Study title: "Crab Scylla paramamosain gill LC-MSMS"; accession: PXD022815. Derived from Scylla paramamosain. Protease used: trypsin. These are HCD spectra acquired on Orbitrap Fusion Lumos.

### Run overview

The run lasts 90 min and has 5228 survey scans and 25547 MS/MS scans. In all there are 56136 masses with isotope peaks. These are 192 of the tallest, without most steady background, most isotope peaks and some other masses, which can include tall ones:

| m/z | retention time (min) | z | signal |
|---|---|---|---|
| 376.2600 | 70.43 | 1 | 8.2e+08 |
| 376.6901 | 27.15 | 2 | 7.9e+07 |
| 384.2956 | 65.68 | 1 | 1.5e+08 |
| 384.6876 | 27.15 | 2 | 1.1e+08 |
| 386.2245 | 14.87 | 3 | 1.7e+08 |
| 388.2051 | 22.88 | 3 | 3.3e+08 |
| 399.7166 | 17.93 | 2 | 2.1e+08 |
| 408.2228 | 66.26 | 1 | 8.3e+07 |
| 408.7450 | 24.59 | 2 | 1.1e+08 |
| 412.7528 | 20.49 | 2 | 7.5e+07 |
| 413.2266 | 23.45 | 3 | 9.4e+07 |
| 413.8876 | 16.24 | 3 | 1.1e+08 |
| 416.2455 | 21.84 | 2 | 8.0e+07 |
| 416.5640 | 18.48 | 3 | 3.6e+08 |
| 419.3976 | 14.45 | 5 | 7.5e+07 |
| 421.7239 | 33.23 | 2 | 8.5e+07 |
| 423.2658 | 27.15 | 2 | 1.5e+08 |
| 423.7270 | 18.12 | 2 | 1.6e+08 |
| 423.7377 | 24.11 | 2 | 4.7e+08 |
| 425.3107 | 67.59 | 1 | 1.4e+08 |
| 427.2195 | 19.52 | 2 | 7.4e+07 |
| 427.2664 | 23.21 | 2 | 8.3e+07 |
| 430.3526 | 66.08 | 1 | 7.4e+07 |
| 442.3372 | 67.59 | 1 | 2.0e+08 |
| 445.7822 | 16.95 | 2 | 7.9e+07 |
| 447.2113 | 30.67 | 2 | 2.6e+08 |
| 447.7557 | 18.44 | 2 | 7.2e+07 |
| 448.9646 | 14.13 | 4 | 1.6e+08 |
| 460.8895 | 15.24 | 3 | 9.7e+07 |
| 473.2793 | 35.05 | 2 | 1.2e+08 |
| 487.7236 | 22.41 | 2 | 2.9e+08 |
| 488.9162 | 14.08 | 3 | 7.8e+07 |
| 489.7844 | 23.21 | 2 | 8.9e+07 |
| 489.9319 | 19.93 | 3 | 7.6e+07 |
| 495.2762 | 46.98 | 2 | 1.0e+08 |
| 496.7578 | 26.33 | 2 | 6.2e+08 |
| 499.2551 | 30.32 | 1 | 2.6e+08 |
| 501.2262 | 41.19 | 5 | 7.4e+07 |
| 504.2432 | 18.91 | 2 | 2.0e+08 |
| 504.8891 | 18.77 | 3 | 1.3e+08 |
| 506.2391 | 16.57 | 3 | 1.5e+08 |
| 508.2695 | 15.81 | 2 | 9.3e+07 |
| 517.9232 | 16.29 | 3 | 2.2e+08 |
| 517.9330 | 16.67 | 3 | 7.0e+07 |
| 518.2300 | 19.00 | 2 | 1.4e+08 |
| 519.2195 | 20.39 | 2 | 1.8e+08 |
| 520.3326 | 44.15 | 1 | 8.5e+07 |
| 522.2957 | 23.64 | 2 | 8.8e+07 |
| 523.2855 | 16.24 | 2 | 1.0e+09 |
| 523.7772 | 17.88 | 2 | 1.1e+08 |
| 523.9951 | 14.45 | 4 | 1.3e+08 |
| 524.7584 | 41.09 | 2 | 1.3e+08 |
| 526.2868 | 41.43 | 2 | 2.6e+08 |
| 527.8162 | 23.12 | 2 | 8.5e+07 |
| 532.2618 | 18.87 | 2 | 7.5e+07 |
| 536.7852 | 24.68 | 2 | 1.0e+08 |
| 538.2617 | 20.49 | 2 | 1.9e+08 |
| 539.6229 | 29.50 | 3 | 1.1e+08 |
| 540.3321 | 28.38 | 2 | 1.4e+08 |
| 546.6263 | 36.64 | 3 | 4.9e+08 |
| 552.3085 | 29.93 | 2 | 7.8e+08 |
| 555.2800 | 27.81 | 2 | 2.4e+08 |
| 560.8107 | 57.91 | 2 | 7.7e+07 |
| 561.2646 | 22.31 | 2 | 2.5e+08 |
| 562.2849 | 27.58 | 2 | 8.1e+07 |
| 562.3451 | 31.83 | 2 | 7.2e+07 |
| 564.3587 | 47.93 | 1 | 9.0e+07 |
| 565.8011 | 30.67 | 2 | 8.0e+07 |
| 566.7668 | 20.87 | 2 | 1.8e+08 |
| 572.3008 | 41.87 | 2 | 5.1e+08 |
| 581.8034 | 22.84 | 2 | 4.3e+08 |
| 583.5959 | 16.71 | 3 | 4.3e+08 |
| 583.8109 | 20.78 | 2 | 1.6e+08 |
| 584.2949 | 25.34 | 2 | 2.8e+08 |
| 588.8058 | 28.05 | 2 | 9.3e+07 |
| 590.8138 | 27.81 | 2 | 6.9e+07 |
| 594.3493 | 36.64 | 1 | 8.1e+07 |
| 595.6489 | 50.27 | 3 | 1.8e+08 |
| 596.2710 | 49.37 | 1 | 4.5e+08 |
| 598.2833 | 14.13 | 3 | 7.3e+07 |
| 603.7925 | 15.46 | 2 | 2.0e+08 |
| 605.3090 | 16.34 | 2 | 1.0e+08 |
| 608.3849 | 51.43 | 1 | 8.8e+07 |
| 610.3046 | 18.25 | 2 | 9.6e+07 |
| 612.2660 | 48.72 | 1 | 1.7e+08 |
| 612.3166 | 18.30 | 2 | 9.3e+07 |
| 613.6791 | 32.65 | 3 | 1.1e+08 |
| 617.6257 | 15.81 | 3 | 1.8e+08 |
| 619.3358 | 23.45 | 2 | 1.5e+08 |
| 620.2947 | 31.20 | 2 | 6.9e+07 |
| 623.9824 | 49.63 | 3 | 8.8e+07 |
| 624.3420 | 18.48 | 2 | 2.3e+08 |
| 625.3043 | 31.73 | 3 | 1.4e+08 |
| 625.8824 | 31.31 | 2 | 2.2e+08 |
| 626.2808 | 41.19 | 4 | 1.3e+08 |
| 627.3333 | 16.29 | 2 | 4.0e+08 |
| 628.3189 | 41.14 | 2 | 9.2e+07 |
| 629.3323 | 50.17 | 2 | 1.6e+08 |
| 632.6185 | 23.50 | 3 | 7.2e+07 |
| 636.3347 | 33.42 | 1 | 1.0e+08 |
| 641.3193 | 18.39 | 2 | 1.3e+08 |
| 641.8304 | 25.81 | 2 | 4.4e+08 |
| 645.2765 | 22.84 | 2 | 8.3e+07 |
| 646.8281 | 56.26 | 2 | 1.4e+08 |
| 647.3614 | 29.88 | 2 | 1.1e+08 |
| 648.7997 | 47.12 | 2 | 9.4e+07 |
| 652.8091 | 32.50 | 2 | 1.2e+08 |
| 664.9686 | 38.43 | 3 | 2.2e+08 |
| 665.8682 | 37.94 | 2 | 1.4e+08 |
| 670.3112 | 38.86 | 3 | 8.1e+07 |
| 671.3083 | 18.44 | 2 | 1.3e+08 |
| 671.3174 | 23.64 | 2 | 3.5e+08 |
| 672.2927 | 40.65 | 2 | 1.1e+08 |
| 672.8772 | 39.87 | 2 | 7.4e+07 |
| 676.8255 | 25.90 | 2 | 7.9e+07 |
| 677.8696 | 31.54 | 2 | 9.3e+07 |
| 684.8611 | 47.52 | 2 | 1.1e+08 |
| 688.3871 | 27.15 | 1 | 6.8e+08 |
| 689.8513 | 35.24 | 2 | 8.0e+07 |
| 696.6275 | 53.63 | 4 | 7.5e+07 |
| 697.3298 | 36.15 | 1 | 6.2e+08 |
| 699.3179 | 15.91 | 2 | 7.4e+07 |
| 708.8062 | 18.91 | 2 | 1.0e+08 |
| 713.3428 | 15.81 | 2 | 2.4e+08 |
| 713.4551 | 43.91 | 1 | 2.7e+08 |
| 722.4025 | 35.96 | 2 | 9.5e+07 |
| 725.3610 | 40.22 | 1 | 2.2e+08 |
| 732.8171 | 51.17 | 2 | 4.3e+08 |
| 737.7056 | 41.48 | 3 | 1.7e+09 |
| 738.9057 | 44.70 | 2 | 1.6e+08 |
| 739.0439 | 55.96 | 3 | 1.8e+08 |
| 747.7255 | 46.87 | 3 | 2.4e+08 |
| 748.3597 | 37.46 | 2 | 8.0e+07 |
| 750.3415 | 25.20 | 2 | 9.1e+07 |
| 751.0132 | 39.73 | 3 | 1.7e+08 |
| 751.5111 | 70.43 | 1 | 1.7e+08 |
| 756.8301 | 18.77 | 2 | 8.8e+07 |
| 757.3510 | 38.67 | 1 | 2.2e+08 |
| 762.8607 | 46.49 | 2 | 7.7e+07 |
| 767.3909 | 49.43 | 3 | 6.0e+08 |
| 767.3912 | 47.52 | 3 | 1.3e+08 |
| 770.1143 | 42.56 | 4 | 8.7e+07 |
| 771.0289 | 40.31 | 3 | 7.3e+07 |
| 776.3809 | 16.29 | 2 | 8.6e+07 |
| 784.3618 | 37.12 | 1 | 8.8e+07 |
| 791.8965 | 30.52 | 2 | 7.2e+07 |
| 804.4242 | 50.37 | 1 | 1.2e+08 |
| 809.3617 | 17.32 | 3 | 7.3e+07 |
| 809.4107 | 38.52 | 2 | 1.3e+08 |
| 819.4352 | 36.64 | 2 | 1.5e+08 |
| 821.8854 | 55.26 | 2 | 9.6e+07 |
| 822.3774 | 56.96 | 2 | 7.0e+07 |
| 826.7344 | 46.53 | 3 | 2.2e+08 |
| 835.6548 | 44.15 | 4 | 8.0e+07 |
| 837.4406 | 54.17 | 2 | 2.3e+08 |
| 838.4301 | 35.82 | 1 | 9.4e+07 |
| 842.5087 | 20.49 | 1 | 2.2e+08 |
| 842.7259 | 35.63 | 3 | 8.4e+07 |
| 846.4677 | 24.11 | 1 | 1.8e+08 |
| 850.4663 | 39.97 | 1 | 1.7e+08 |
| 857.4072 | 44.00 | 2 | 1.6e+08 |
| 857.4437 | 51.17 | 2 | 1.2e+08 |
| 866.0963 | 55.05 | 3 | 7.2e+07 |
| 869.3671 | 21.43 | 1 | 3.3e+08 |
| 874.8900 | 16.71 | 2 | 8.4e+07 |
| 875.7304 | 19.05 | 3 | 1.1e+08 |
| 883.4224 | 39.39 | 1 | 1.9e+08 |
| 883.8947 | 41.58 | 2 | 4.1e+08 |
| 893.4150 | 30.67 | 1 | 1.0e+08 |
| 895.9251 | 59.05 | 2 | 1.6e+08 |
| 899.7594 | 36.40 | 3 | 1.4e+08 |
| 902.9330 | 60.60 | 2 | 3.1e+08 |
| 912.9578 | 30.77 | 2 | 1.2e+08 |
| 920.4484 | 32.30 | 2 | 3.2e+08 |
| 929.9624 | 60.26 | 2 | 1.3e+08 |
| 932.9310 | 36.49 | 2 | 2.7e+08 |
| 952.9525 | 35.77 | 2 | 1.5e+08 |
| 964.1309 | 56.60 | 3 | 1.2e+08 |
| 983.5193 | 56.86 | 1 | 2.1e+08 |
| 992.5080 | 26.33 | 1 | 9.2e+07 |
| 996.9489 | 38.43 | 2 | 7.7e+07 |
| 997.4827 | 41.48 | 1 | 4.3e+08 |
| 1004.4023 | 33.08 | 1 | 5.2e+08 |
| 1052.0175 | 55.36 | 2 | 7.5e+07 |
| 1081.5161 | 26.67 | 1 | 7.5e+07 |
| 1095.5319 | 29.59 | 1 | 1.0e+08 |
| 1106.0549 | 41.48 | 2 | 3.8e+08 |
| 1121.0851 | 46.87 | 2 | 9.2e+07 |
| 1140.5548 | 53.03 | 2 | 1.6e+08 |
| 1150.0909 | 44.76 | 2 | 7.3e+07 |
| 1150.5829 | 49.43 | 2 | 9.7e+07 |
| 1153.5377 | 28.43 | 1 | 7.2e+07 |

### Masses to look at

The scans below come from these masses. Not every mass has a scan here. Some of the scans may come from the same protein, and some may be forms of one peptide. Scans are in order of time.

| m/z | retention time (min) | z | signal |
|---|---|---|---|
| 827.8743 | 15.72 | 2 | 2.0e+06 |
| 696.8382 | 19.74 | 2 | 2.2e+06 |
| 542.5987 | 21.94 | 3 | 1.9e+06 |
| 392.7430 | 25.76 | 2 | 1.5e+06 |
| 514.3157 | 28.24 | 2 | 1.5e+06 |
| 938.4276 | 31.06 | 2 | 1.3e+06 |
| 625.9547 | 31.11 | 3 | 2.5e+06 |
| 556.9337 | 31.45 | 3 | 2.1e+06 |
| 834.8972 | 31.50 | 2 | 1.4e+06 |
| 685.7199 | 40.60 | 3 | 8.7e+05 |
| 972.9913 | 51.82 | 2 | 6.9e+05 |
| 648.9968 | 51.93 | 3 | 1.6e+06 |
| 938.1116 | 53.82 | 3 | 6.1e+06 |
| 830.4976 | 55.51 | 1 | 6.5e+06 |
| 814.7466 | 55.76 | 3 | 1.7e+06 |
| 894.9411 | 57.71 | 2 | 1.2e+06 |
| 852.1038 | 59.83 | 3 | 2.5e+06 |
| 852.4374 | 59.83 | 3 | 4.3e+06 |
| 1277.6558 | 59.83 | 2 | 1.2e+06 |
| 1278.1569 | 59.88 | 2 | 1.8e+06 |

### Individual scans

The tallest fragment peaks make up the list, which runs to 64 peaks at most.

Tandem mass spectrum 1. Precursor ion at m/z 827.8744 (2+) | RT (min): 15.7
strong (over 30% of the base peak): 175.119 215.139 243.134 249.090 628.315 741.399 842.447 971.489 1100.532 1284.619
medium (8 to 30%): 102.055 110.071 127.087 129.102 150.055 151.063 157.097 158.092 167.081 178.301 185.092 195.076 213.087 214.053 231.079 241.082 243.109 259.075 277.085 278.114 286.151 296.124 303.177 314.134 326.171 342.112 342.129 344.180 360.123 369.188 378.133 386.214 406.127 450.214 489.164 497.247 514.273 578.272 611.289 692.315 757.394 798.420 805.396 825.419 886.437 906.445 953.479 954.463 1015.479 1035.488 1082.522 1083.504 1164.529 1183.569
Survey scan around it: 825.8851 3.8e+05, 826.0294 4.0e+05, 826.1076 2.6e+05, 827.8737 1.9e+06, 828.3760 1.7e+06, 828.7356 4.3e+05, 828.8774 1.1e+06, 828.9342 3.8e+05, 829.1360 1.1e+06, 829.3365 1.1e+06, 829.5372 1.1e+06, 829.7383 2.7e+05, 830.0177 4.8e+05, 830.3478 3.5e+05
Assignments: 175.119 = y1 | 303.177 = y2 | 450.214 = y3 | 578.272 = y4 | 692.315 = y5 | 805.396 = y6 | 906.445 = y7 | 1035.488 = y8 | 1164.529 = y9 | 243.134 = b2 | 344.180 = b3 | 158.092 = y1-NH3 | 286.151 = y2-NH3 | 386.214 = y3-CH4SO | 514.273 = y4-CH4SO | 628.315 = y5-CH4SO | 741.399 = y6-CH4SO | 842.447 = y7-CH4SO | 971.489 = y8-CH4SO | 1100.532 = y9-CH4SO | 326.171 = b3-H2O | 215.139 = a2 | 360.123 = internal ETM(+15.99)-H2O | 378.133 = internal ETM(+15.99) | 406.127 = internal M(+15.99)EE | 102.055 = imm(E)
Best candidate: IETM(+15.99)EETLNQM(+15.99)QR [0.99]

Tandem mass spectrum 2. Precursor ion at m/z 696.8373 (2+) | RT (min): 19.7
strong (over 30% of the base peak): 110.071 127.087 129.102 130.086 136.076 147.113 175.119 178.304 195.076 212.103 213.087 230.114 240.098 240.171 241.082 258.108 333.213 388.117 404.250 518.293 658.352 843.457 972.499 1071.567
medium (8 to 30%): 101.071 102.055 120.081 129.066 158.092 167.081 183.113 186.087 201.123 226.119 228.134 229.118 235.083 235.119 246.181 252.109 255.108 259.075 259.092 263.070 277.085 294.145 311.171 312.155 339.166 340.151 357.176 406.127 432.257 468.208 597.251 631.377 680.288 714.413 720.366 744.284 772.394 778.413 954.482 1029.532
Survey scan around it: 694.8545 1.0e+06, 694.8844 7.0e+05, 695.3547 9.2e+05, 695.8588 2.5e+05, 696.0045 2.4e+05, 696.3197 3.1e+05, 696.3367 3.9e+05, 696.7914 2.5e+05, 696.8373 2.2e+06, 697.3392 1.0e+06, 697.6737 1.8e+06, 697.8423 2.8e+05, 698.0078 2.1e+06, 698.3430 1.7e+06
Assignments: 147.113 = y1 | 246.181 = y2 | 333.213 = y3 | 404.250 = y4 | 518.293 = y5 | 631.377 = y6 | 778.413 = y7 | 258.108 = b2 | 357.176 = b3 | 129.102 = y1-H2O | 130.086 = y1-NH3 | 714.413 = y7-CH4SO | 843.457 = y8-CH4SO | 972.499 = y9-CH4SO | 1071.567 = y10-CH4SO | 240.098 = b2-H2O | 241.082 = b2-NH3 | 339.166 = b3-H2O | 340.151 = b3-NH3 | 468.208 = b4-H2O | 597.251 = b5-H2O | 744.284 = b6-H2O | 101.071 = a1 | 230.114 = a2 | 388.117 = internal EEM(+15.99)-H2O | 406.127 = internal EEM(+15.99) | 102.055 = imm(E)
Best candidate: QEVEEM(+15.99)LNASVK [0.99]

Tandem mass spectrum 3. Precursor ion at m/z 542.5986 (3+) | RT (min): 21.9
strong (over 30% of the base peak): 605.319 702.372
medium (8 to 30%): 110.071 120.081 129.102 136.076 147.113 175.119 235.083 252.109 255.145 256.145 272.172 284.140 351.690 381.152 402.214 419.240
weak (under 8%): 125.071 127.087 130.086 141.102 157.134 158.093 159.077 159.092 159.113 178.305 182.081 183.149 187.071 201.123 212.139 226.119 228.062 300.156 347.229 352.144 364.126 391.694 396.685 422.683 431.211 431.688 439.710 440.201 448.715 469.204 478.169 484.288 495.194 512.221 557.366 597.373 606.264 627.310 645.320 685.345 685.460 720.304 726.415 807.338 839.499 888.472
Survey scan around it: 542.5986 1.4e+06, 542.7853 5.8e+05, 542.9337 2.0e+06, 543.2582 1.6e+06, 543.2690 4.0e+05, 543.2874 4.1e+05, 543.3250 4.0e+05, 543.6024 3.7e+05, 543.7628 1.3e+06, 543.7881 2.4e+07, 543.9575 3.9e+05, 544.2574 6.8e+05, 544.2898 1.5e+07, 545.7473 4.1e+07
Assignments: 175.119 = y1 | 272.172 = y2 | 419.240 = y3 | 605.319 = y4 | 702.372 = y5 | 351.690 = y5++ | 888.472 = y7 | 252.109 = b2 | 381.152 = b3 | 495.194 = b4 | 158.093 = y1-NH3 | 255.145 = y2-NH3 | 402.214 = y3-NH3 | 685.345 = y5-NH3 | 235.083 = b2-NH3 | 364.126 = b3-NH3 | 478.169 = b4-NH3 | 606.264 = b5-NH3 | 720.304 = b6-H2O | 807.338 = b7-H2O | 256.145 = internal PW-CO | 284.140 = internal PW | 431.211 = internal PWF | 110.071 = imm(H) | 120.081 = imm(F) | 159.092 = imm(W)
Best candidate: NHENKDSVPWFPR [0.99]

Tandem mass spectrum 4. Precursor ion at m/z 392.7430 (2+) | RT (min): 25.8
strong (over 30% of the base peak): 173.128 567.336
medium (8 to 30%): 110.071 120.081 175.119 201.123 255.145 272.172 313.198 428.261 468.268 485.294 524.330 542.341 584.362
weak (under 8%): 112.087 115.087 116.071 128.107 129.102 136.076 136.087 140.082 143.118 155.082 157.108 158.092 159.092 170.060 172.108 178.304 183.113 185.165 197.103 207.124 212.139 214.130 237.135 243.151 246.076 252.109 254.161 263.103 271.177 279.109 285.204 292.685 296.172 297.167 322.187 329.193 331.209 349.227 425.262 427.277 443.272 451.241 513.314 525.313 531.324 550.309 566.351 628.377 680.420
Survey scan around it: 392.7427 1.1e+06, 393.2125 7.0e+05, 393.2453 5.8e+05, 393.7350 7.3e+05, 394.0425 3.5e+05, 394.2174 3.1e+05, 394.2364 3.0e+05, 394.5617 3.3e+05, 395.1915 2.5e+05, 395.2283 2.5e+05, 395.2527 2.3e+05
Assignments: 175.119 = y1 | 272.172 = y2 | 628.377 = y6 | 214.130 = b2 | 313.198 = b3 | 513.314 = b5 | 157.108 = y1-H2O | 158.092 = y1-NH3 | 254.161 = y2-H2O | 255.145 = y2-NH3 | 197.103 = b2-NH3 | 296.172 = b3-NH3 | 285.204 = a3 | 112.087 = imm(R-NH3)
Best candidate: RGVSLPR [0.75]

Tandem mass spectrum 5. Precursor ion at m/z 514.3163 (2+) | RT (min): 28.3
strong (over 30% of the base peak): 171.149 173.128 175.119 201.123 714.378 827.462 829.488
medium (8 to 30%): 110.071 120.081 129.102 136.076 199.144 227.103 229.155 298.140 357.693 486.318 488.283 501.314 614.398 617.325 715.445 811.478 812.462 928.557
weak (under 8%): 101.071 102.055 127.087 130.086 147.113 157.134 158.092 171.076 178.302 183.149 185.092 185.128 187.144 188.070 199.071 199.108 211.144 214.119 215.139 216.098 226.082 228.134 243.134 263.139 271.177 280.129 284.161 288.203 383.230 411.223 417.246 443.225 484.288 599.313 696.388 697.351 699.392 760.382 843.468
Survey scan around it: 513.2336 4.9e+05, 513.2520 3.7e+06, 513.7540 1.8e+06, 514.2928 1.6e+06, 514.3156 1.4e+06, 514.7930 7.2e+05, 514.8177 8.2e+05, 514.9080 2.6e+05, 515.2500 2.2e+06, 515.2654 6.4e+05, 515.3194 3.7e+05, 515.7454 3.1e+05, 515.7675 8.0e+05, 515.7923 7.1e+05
Assignments: 175.119 = y1 | 288.203 = y2 | 501.314 = y4 | 614.398 = y5 | 715.445 = y6 | 829.488 = y7 | 928.557 = y8 | 199.144 = b2 | 158.092 = y1-NH3 | 271.177 = y2-NH3 | 484.288 = y4-NH3 | 811.478 = y7-H2O | 812.462 = y7-NH3 | 171.149 = a2 | 443.225 = internal NTLN
Best candidate: VVNTLNVLR [0.99]

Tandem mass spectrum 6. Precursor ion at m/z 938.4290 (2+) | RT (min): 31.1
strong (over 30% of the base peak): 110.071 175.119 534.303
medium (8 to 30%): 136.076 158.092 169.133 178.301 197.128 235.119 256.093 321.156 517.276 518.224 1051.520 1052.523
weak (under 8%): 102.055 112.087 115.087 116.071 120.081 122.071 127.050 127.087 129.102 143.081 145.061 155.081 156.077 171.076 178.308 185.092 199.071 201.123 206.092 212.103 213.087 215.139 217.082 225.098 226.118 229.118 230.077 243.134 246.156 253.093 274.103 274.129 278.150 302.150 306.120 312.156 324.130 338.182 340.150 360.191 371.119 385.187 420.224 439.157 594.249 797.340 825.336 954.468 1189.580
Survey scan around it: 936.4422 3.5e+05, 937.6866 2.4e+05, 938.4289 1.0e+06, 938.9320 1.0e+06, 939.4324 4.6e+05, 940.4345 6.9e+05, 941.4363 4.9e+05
Assignments: 175.119 = y1 | 338.182 = y2 | 534.303 = y4 | 954.468 = y8 | 1051.520 = y9 | 145.061 = b2 | 274.103 = b3 | 825.336 = b8 | 158.092 = y1-NH3 | 321.156 = y2-NH3 | 420.224 = y3-NH3 | 517.276 = y4-NH3 | 127.050 = b2-H2O | 256.093 = b3-H2O | 797.340 = a8 | 127.087 = internal PG-CO | 155.081 = internal PG | 169.133 = internal PV-CO | 185.092 = internal DP-CO | 197.128 = internal PV | 199.071 = internal SE-H2O | 201.123 = internal LD-CO | 213.087 = internal DP | 215.139 = internal EL-CO | 217.082 = internal SE | 225.098 = internal DH-CO | 229.118 = internal LD | 235.119 = internal HP | 243.134 = internal EL | 253.093 = internal DH | 302.150 = internal PGF | 312.156 = internal DPV | 324.130 = internal ADH | 360.191 = internal PVY | 439.157 = internal DADH | 518.224 = internal PGFTD | 102.055 = imm(E) | 110.071 = imm(H) | 112.087 = imm(R-NH3) | 120.081 = imm(F) | 136.076 = imm(Y)
Best candidate: GSELDADHPGFTDPVYR [0.85]

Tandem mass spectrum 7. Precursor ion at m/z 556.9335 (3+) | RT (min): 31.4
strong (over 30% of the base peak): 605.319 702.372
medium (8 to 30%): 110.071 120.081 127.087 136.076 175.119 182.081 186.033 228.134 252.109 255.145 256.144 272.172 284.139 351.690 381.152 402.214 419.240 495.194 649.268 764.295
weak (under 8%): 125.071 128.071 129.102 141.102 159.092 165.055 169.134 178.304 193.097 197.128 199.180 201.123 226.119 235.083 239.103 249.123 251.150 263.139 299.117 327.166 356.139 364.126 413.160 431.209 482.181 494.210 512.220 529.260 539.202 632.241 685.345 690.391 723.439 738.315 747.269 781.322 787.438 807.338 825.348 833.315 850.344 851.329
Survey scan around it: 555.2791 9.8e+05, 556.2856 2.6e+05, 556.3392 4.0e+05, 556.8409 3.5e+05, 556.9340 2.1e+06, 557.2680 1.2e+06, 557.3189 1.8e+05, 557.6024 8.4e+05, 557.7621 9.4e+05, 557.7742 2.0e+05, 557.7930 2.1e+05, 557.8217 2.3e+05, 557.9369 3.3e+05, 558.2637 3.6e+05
Relative to scan 3, this peptide measures about 43.00 Da heavier. Recurring here: that scan's b3, b4, y1, y2, y3, y4, y5 and y5++.
Assignments: 175.119 = y1 | 272.172 = y2 | 419.240 = y3 | 605.319 = y4 | 702.372 = y5 | 351.690 = y5++ | 252.109 = b2 | 381.152 = b3 | 495.194 = b4 | 781.322 = b6 | 255.145 = y2-NH3 | 402.214 = y3-NH3 | 685.345 = y5-NH3 | 235.083 = b2-NH3 | 364.126 = b3-NH3 | 649.268 = b5-NH3 | 764.295 = b6-NH3 | 850.344 = b7-H2O | 851.329 = b7-NH3 | 169.134 = internal VP-CO | 197.128 = internal VP | 256.144 = internal PW-CO | 284.139 = internal PW | 431.209 = internal PWF | 110.071 = imm(H) | 120.081 = imm(F) | 159.092 = imm(W)
Best candidate: NHENK(+43.01)DSVPWFPR [0.90]

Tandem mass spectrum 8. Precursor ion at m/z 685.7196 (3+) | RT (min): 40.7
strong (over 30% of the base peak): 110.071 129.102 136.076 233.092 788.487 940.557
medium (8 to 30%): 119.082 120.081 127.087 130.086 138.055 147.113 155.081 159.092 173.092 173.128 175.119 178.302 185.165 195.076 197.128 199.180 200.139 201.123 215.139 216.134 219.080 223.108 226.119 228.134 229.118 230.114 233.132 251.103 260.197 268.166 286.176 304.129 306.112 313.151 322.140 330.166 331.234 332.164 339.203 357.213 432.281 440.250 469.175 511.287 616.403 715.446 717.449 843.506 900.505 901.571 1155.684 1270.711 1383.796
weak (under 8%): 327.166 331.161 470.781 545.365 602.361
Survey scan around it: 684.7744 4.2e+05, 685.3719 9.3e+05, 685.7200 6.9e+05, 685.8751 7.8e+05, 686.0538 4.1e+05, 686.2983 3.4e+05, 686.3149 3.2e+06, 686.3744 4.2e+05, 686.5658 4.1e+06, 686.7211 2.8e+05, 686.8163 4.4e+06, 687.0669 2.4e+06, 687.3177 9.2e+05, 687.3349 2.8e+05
Assignments: 175.119 = y1 | 602.361 = y5 | 715.446 = y6 | 843.506 = y7 | 940.557 = y8 | 470.781 = y8++ | 1155.684 = y10 | 1270.711 = y11 | 1383.796 = y12 | 230.114 = b2 | 331.161 = b3 | 313.151 = b3-H2O | 330.166 = internal TVE | 339.203 = internal PQI
Best candidate: TQTVEILDSKPQIQSLVR [0.99]

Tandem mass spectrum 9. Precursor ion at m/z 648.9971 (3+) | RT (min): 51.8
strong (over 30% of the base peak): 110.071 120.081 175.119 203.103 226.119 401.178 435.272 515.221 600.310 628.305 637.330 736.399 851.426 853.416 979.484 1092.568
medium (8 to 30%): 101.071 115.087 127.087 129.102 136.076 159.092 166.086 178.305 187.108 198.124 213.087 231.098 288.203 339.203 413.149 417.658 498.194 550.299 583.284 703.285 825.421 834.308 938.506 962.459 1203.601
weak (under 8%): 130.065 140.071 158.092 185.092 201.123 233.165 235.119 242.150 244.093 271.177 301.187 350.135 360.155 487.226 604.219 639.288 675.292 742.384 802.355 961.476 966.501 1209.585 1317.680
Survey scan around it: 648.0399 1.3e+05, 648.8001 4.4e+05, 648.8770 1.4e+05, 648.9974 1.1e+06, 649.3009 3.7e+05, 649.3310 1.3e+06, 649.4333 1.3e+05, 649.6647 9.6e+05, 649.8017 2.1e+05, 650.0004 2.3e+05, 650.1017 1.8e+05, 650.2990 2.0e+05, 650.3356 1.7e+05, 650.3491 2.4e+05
Assignments: 175.119 = y1 | 288.203 = y2 | 435.272 = y3 | 550.299 = y4 | 637.330 = y5 | 736.399 = y6 | 851.426 = y7 | 979.484 = y8 | 1092.568 = y9 | 1317.680 = y11 | 401.178 = b3 | 515.221 = b4 | 628.305 = b5 | 853.416 = b7 | 966.501 = b8 | 1209.585 = b10 | 158.092 = y1-NH3 | 271.177 = y2-NH3 | 961.476 = y8-H2O | 962.459 = y8-NH3 | 1203.601 = y10-NH3 | 498.194 = b4-NH3 | 487.226 = a4 | 600.310 = a5 | 825.421 = a7 | 938.506 = a8 | 187.108 = internal VS | 198.124 = internal PQ-CO | 226.119 = internal PQ | 242.150 = internal QL | 244.093 = internal QD | 339.203 = internal IPQ | 350.135 = internal SDF | 101.071 = imm(Q) | 120.081 = imm(F)
Best candidate: REDNIPQLQDVSDFLR [0.99]

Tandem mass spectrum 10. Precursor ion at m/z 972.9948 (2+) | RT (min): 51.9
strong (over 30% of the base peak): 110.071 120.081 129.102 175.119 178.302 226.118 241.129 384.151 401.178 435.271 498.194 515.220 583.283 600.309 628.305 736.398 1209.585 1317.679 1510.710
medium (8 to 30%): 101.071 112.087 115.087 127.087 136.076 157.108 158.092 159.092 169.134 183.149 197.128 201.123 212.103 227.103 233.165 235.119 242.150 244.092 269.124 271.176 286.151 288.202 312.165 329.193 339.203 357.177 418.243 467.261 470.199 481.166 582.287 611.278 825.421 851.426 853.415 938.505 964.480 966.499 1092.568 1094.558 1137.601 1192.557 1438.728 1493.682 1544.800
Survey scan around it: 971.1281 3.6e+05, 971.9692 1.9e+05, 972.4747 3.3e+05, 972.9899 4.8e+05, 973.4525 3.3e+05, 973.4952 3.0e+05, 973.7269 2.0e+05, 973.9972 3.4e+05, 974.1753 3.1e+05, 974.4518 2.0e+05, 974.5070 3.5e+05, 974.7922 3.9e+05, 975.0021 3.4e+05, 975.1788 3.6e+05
The same neutral mass as scan 9, in a different charge state and at about the same time. The peaks in common include scan 9's b10, y1, y2, y3, y6, y7, y9 and y11.
Assignments: 175.119 = y1 | 288.202 = y2 | 435.271 = y3 | 736.398 = y6 | 851.426 = y7 | 1092.568 = y9 | 1317.679 = y11 | 1544.800 = y13 | 286.151 = b2 | 401.178 = b3 | 515.220 = b4 | 628.305 = b5 | 853.415 = b7 | 966.499 = b8 | 1094.558 = b9 | 1209.585 = b10 | 1510.710 = b13 | 157.108 = y1-H2O | 158.092 = y1-NH3 | 271.176 = y2-NH3 | 418.243 = y3-NH3 | 269.124 = b2-NH3 | 384.151 = b3-NH3 | 498.194 = b4-NH3 | 611.278 = b5-NH3 | 1192.557 = b10-NH3 | 1493.682 = b13-NH3 | 600.309 = a5 | 825.421 = a7 | 938.505 = a8 | 964.480 = precursor-NH3++ | 226.118 = internal PQ | 242.150 = internal QL | 244.092 = internal QD | 339.203 = internal IPQ | 357.177 = internal LQD | 467.261 = internal PQLQ | 582.287 = internal PQLQD | 101.071 = imm(Q) | 112.087 = imm(R-NH3) | 120.081 = imm(F)
Best candidate: REDNIPQLQDVSDFLR [0.99]

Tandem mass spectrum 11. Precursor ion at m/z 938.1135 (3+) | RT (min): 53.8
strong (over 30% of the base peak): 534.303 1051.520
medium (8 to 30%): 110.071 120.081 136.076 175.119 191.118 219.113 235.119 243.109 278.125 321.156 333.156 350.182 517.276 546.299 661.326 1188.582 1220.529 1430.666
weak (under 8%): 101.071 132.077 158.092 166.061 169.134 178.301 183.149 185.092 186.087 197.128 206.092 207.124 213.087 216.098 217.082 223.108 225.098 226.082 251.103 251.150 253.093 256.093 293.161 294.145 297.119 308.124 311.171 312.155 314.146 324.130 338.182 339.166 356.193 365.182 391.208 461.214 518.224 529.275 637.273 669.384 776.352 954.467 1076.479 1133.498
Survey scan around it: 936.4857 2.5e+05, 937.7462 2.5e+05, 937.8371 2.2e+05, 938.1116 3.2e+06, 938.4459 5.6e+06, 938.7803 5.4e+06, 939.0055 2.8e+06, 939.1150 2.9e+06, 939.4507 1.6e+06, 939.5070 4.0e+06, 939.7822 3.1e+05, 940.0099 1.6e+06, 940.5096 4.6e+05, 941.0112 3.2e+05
Compared with scan 6, the neutral mass is about 936.48 Da heavier. Shared peaks include that scan's y1, y2, y4, y8 and y9.
Assignments: 175.119 = y1 | 338.182 = y2 | 534.303 = y4 | 954.467 = y8 | 1051.520 = y9 | 1188.582 = y10 | 219.113 = b2 | 333.156 = b3 | 461.214 = b4 | 158.092 = y1-NH3 | 321.156 = y2-NH3 | 517.276 = y4-NH3 | 191.118 = a2 | 169.134 = internal PV-CO | 185.092 = internal DP-CO | 186.087 = internal AN | 197.128 = internal PV | 207.124 = internal HP-CO | 213.087 = internal DP | 217.082 = internal SE | 223.108 = internal SY-CO | 225.098 = internal DH-CO | 235.119 = internal HP | 243.109 = internal NQ | 251.103 = internal SY | 253.093 = internal DH | 308.124 = internal SYG | 312.155 = internal DPV | 314.146 = internal ANQ | 324.130 = internal ADH | 356.193 = internal NQI | 518.224 = internal PGFTD | 101.071 = imm(Q) | 110.071 = imm(H) | 120.081 = imm(F) | 136.076 = imm(Y)
Best candidate: FANQILSYGSELDADHPGFTDPVYR [0.90]

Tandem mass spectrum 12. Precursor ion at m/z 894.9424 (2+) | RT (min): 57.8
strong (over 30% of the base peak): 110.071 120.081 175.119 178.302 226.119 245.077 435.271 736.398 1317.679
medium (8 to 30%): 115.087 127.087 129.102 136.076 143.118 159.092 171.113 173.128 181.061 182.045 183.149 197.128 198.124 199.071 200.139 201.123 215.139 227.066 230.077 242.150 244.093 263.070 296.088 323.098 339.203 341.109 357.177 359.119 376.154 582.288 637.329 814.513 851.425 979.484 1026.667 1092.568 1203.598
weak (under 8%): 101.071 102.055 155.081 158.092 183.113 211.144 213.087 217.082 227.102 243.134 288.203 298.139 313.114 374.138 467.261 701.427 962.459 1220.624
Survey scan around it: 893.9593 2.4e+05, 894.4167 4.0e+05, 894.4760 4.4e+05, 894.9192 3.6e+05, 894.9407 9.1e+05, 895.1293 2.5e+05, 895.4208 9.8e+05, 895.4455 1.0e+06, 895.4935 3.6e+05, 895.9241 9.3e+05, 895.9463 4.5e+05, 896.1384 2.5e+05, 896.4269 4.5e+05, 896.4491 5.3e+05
Compared with scan 9, this peptide measures about 156.10 Da lighter. The peaks in common include that scan's y2, y3, y5, y6, y7, y8, y9 and y11. Moved by the same mass: scan 9's b3 to 245.077 (b2 here), b4 to 359.119 (b3 here).
Assignments: 175.119 = y1 | 288.203 = y2 | 435.271 = y3 | 637.329 = y5 | 736.398 = y6 | 851.425 = y7 | 979.484 = y8 | 1092.568 = y9 | 1220.624 = y10 | 1317.679 = y11 | 245.077 = b2 | 359.119 = b3 | 158.092 = y1-NH3 | 962.459 = y8-NH3 | 1203.598 = y10-NH3 | 227.066 = b2-H2O | 341.109 = b3-H2O | 102.055 = a1 | 217.082 = a2 | 183.149 = internal IP-CO | 198.124 = internal PQ-CO | 211.144 = internal IP | 226.119 = internal PQ | 230.077 = internal DN | 242.150 = internal QL | 244.093 = internal QD | 339.203 = internal IPQ | 357.177 = internal LQD | 467.261 = internal PQLQ | 582.288 = internal PQLQD | 101.071 = imm(Q) | 120.081 = imm(F)
Best candidate: EDNIPQLQDVSDFLR [0.99]

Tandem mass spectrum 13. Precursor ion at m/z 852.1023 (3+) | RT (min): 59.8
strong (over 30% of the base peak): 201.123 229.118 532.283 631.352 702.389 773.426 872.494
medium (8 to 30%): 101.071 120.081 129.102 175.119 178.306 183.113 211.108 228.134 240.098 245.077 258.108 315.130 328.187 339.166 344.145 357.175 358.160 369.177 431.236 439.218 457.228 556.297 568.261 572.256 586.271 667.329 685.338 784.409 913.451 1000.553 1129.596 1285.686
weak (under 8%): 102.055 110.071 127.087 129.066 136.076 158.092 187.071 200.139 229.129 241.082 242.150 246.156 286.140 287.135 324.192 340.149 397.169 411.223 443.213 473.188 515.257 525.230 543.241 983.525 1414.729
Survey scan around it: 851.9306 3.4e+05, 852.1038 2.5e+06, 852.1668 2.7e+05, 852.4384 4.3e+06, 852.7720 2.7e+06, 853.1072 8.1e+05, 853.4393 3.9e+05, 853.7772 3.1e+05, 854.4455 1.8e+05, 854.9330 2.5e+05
Assignments: 175.119 = y1 | 246.156 = y2 | 431.236 = y4 | 532.283 = y5 | 631.352 = y6 | 702.389 = y7 | 773.426 = y8 | 872.494 = y9 | 1000.553 = y10 | 1129.596 = y11 | 1285.686 = y13 | 1414.729 = y14 | 229.118 = b2 | 457.228 = b4 | 586.271 = b5 | 685.338 = b6 | 784.409 = b7 | 913.451 = b8 | 158.092 = y1-NH3 | 229.129 = y2-NH3 | 515.257 = y5-NH3 | 983.525 = y10-NH3 | 556.297 = y11-H2O++ | 211.108 = b2-H2O | 324.192 = b3-H2O | 439.218 = b4-H2O | 568.261 = b5-H2O | 667.329 = b6-H2O | 102.055 = a1 | 201.123 = a2 | 187.071 = internal EG | 200.139 = internal VQ-CO | 228.134 = internal VQ | 240.098 = internal QE-H2O | 242.150 = internal VAA | 245.077 = internal DE | 258.108 = internal QE | 286.140 = internal EGV | 287.135 = internal TGQ | 315.130 = internal QEG | 328.187 = internal VLD | 339.166 = internal EVQ-H2O | 340.149 = internal LDE-H2O | 344.145 = internal DEV | 357.175 = internal EVQ | 358.160 = internal LDE | 443.213 = internal DEVV | 101.071 = imm(Q)
Best candidate: EVLDEVVEVQEGVEQVAAVTGQAR [0.99]

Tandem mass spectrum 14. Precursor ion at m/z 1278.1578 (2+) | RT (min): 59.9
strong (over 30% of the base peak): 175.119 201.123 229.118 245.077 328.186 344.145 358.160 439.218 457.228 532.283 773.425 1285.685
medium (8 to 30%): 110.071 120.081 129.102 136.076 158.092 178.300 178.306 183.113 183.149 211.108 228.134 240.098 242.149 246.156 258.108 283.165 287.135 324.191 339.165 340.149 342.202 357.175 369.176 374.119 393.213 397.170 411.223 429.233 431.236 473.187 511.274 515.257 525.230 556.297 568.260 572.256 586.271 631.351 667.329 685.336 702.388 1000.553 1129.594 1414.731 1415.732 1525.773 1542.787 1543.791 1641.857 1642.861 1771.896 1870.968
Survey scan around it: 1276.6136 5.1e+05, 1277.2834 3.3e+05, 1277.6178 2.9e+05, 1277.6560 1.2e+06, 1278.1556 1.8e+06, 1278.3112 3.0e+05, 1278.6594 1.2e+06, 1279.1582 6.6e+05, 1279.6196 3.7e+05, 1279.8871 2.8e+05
Assignments: 175.119 = y1 | 246.156 = y2 | 431.236 = y4 | 532.283 = y5 | 631.351 = y6 | 702.388 = y7 | 773.425 = y8 | 1000.553 = y10 | 1129.594 = y11 | 1285.685 = y13 | 1414.731 = y14 | 1542.787 = y15 | 1641.857 = y16 | 229.118 = b2 | 342.202 = b3 | 457.228 = b4 | 586.271 = b5 | 685.336 = b6 | 158.092 = y1-NH3 | 515.257 = y5-NH3 | 211.108 = b2-H2O | 324.191 = b3-H2O | 439.218 = b4-H2O | 568.260 = b5-H2O | 667.329 = b6-H2O | 201.123 = a2 | 429.233 = a4 | 228.134 = internal VQ | 240.098 = internal QE-H2O | 242.149 = internal VAA | 245.077 = internal DE | 258.108 = internal QE | 287.135 = internal TGQ | 328.186 = internal VLD | 339.165 = internal EVQ-H2O | 340.149 = internal LDE-H2O | 344.145 = internal DEV | 357.175 = internal EVQ | 358.160 = internal LDE | 1415.732 = y14 M+1 | 1543.791 = y15 M+1 | 1642.861 = y16 M+1
Best candidate: EVLDEVVEVQEGVEQVAAVTGQAR picked at isotope +1 [0.99]

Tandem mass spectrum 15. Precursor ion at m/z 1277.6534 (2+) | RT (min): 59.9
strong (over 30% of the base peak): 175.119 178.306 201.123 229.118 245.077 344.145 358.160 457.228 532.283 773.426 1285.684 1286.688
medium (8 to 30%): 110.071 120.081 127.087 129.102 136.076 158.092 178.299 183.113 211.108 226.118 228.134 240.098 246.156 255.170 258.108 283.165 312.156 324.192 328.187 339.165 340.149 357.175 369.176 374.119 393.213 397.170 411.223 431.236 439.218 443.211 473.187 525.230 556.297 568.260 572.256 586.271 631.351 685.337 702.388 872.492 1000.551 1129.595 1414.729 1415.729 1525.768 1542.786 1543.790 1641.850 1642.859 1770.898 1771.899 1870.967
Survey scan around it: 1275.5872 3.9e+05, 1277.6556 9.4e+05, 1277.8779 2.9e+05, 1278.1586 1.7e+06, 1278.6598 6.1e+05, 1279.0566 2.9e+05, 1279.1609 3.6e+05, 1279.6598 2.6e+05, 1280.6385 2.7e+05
The same neutral mass as scan 13, in a different charge state and at about the same time. Recurring here: that scan's y6, y7, y8, y9, y10, y11, y13 and y14.
Assignments: 175.119 = y1 | 246.156 = y2 | 431.236 = y4 | 532.283 = y5 | 631.351 = y6 | 702.388 = y7 | 773.426 = y8 | 872.492 = y9 | 1000.551 = y10 | 1129.595 = y11 | 1285.684 = y13 | 1414.729 = y14 | 1542.786 = y15 | 1641.850 = y16 | 1770.898 = y17 | 229.118 = b2 | 457.228 = b4 | 586.271 = b5 | 685.337 = b6 | 158.092 = y1-NH3 | 1525.768 = y15-NH3 | 211.108 = b2-H2O | 324.192 = b3-H2O | 439.218 = b4-H2O | 568.260 = b5-H2O | 201.123 = a2 | 228.134 = internal VQ | 240.098 = internal QE-H2O | 245.077 = internal DE | 258.108 = internal QE | 328.187 = internal VLD | 339.165 = internal EVQ-H2O | 340.149 = internal LDE-H2O | 344.145 = internal DEV | 357.175 = internal EVQ | 358.160 = internal LDE | 443.211 = internal DEVV | 1286.688 = y13 M+1 | 1415.729 = y14 M+1 | 1543.790 = y15 M+1 | 1771.899 = y17 M+1
Best candidate: EVLDEVVEVQEGVEQVAAVTGQAR [0.99]

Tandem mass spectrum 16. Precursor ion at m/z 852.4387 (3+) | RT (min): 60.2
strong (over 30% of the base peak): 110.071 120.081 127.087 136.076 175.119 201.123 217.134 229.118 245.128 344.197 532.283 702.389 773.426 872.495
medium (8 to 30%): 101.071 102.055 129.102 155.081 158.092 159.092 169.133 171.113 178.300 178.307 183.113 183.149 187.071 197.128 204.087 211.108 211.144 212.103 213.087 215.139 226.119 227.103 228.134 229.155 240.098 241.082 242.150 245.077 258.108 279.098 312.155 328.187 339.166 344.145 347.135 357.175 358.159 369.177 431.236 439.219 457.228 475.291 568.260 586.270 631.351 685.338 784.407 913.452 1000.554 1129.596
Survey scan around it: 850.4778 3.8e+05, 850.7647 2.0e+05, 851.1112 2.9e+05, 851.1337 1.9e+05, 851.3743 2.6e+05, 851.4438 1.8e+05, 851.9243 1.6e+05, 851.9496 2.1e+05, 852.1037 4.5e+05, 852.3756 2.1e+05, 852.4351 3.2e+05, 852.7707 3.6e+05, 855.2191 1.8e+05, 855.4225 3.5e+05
Assignments: 175.119 = y1 | 431.236 = y4 | 532.283 = y5 | 631.351 = y6 | 702.389 = y7 | 773.426 = y8 | 872.495 = y9 | 1000.554 = y10 | 1129.596 = y11 | 229.118 = b2 | 457.228 = b4 | 586.270 = b5 | 685.338 = b6 | 784.407 = b7 | 913.452 = b8 | 158.092 = y1-NH3 | 211.108 = b2-H2O | 439.219 = b4-H2O | 568.260 = b5-H2O | 102.055 = a1 | 201.123 = a2 | 171.113 = internal VA | 187.071 = internal EG | 228.134 = internal VQ | 240.098 = internal QE-H2O | 242.150 = internal VAA | 245.077 = internal DE | 258.108 = internal QE | 328.187 = internal VLD | 339.166 = internal EVQ-H2O | 344.145 = internal DEV | 357.175 = internal EVQ | 358.159 = internal LDE | 101.071 = imm(Q)
Best candidate: EVLDEVVEVQEGVEQVAAVTGQAR picked at isotope +1 [0.99]

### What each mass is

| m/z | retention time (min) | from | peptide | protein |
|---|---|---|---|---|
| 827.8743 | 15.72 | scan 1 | IETM(+15.99)EETLNQM(+15.99)QR | PLAC domain-containing protein (A0AAW0TD79) |
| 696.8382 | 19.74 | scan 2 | QEVEEM(+15.99)LNASVK | PLAC domain-containing protein (A0AAW0TD79) |
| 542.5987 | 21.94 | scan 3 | NHENKDSVPWFPR | phenylalanine 4-monooxygenase (A0AAW0UQW6) |
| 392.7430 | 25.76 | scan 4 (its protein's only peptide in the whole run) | RGVSLPR (uncertain) | Pro-resilin (A0AAW0T9P8), if the peptide is right (rests on one peptide) |
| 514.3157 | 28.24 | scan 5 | VVNTLNVLR | PLAC domain-containing protein (A0AAW0TD79) |
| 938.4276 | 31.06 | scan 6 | GSELDADHPGFTDPVYR | phenylalanine 4-monooxygenase (A0AAW0UQW6) |
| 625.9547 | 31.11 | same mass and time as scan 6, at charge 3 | GSELDADHPGFTDPVYR | phenylalanine 4-monooxygenase (A0AAW0UQW6) |
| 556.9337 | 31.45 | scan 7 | NHENK(+43.01)DSVPWFPR | phenylalanine 4-monooxygenase (A0AAW0UQW6) |
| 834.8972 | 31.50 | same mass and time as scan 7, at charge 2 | NHENK(+43.01)DSVPWFPR | phenylalanine 4-monooxygenase (A0AAW0UQW6) |
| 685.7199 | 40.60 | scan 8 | TQTVEILDSKPQIQSLVR | phenylalanine 4-monooxygenase (A0AAW0UQW6) |
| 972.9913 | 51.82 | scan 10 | REDNIPQLQDVSDFLR | phenylalanine 4-monooxygenase (A0AAW0UQW6) |
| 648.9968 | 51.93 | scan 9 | REDNIPQLQDVSDFLR | phenylalanine 4-monooxygenase (A0AAW0UQW6) |
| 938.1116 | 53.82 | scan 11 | FANQILSYGSELDADHPGFTDPVYR | phenylalanine 4-monooxygenase (A0AAW0UQW6) |
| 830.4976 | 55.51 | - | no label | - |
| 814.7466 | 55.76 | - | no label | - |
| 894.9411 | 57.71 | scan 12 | EDNIPQLQDVSDFLR | phenylalanine 4-monooxygenase (A0AAW0UQW6) |
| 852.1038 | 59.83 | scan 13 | EVLDEVVEVQEGVEQVAAVTGQAR | PLAC domain-containing protein (A0AAW0TD79) |
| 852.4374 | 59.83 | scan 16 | EVLDEVVEVQEGVEQVAAVTGQAR picked at isotope +1 | PLAC domain-containing protein (A0AAW0TD79) |
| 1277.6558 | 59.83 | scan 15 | EVLDEVVEVQEGVEQVAAVTGQAR | PLAC domain-containing protein (A0AAW0TD79) |
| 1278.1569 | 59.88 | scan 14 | EVLDEVVEVQEGVEQVAAVTGQAR picked at isotope +1 | PLAC domain-containing protein (A0AAW0TD79) |

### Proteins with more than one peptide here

- Scans 1, 2, 5, 13, 14, 15 and 16: 4 peptides of PLAC domain-containing protein (O3P69_012224, A0AAW0TD79). These scans cover residues 47-59, 106-117, 138-161 and 301-309 of its 313 residues.
- Scans 3, 6, 7, 8, 9, 10, 11 and 12: 6 peptides of phenylalanine 4-monooxygenase (O3P69_000735, A0AAW0UQW6). These scans cover residues 193-205, 213-237, 302-317 and 500-517 of its 534 residues.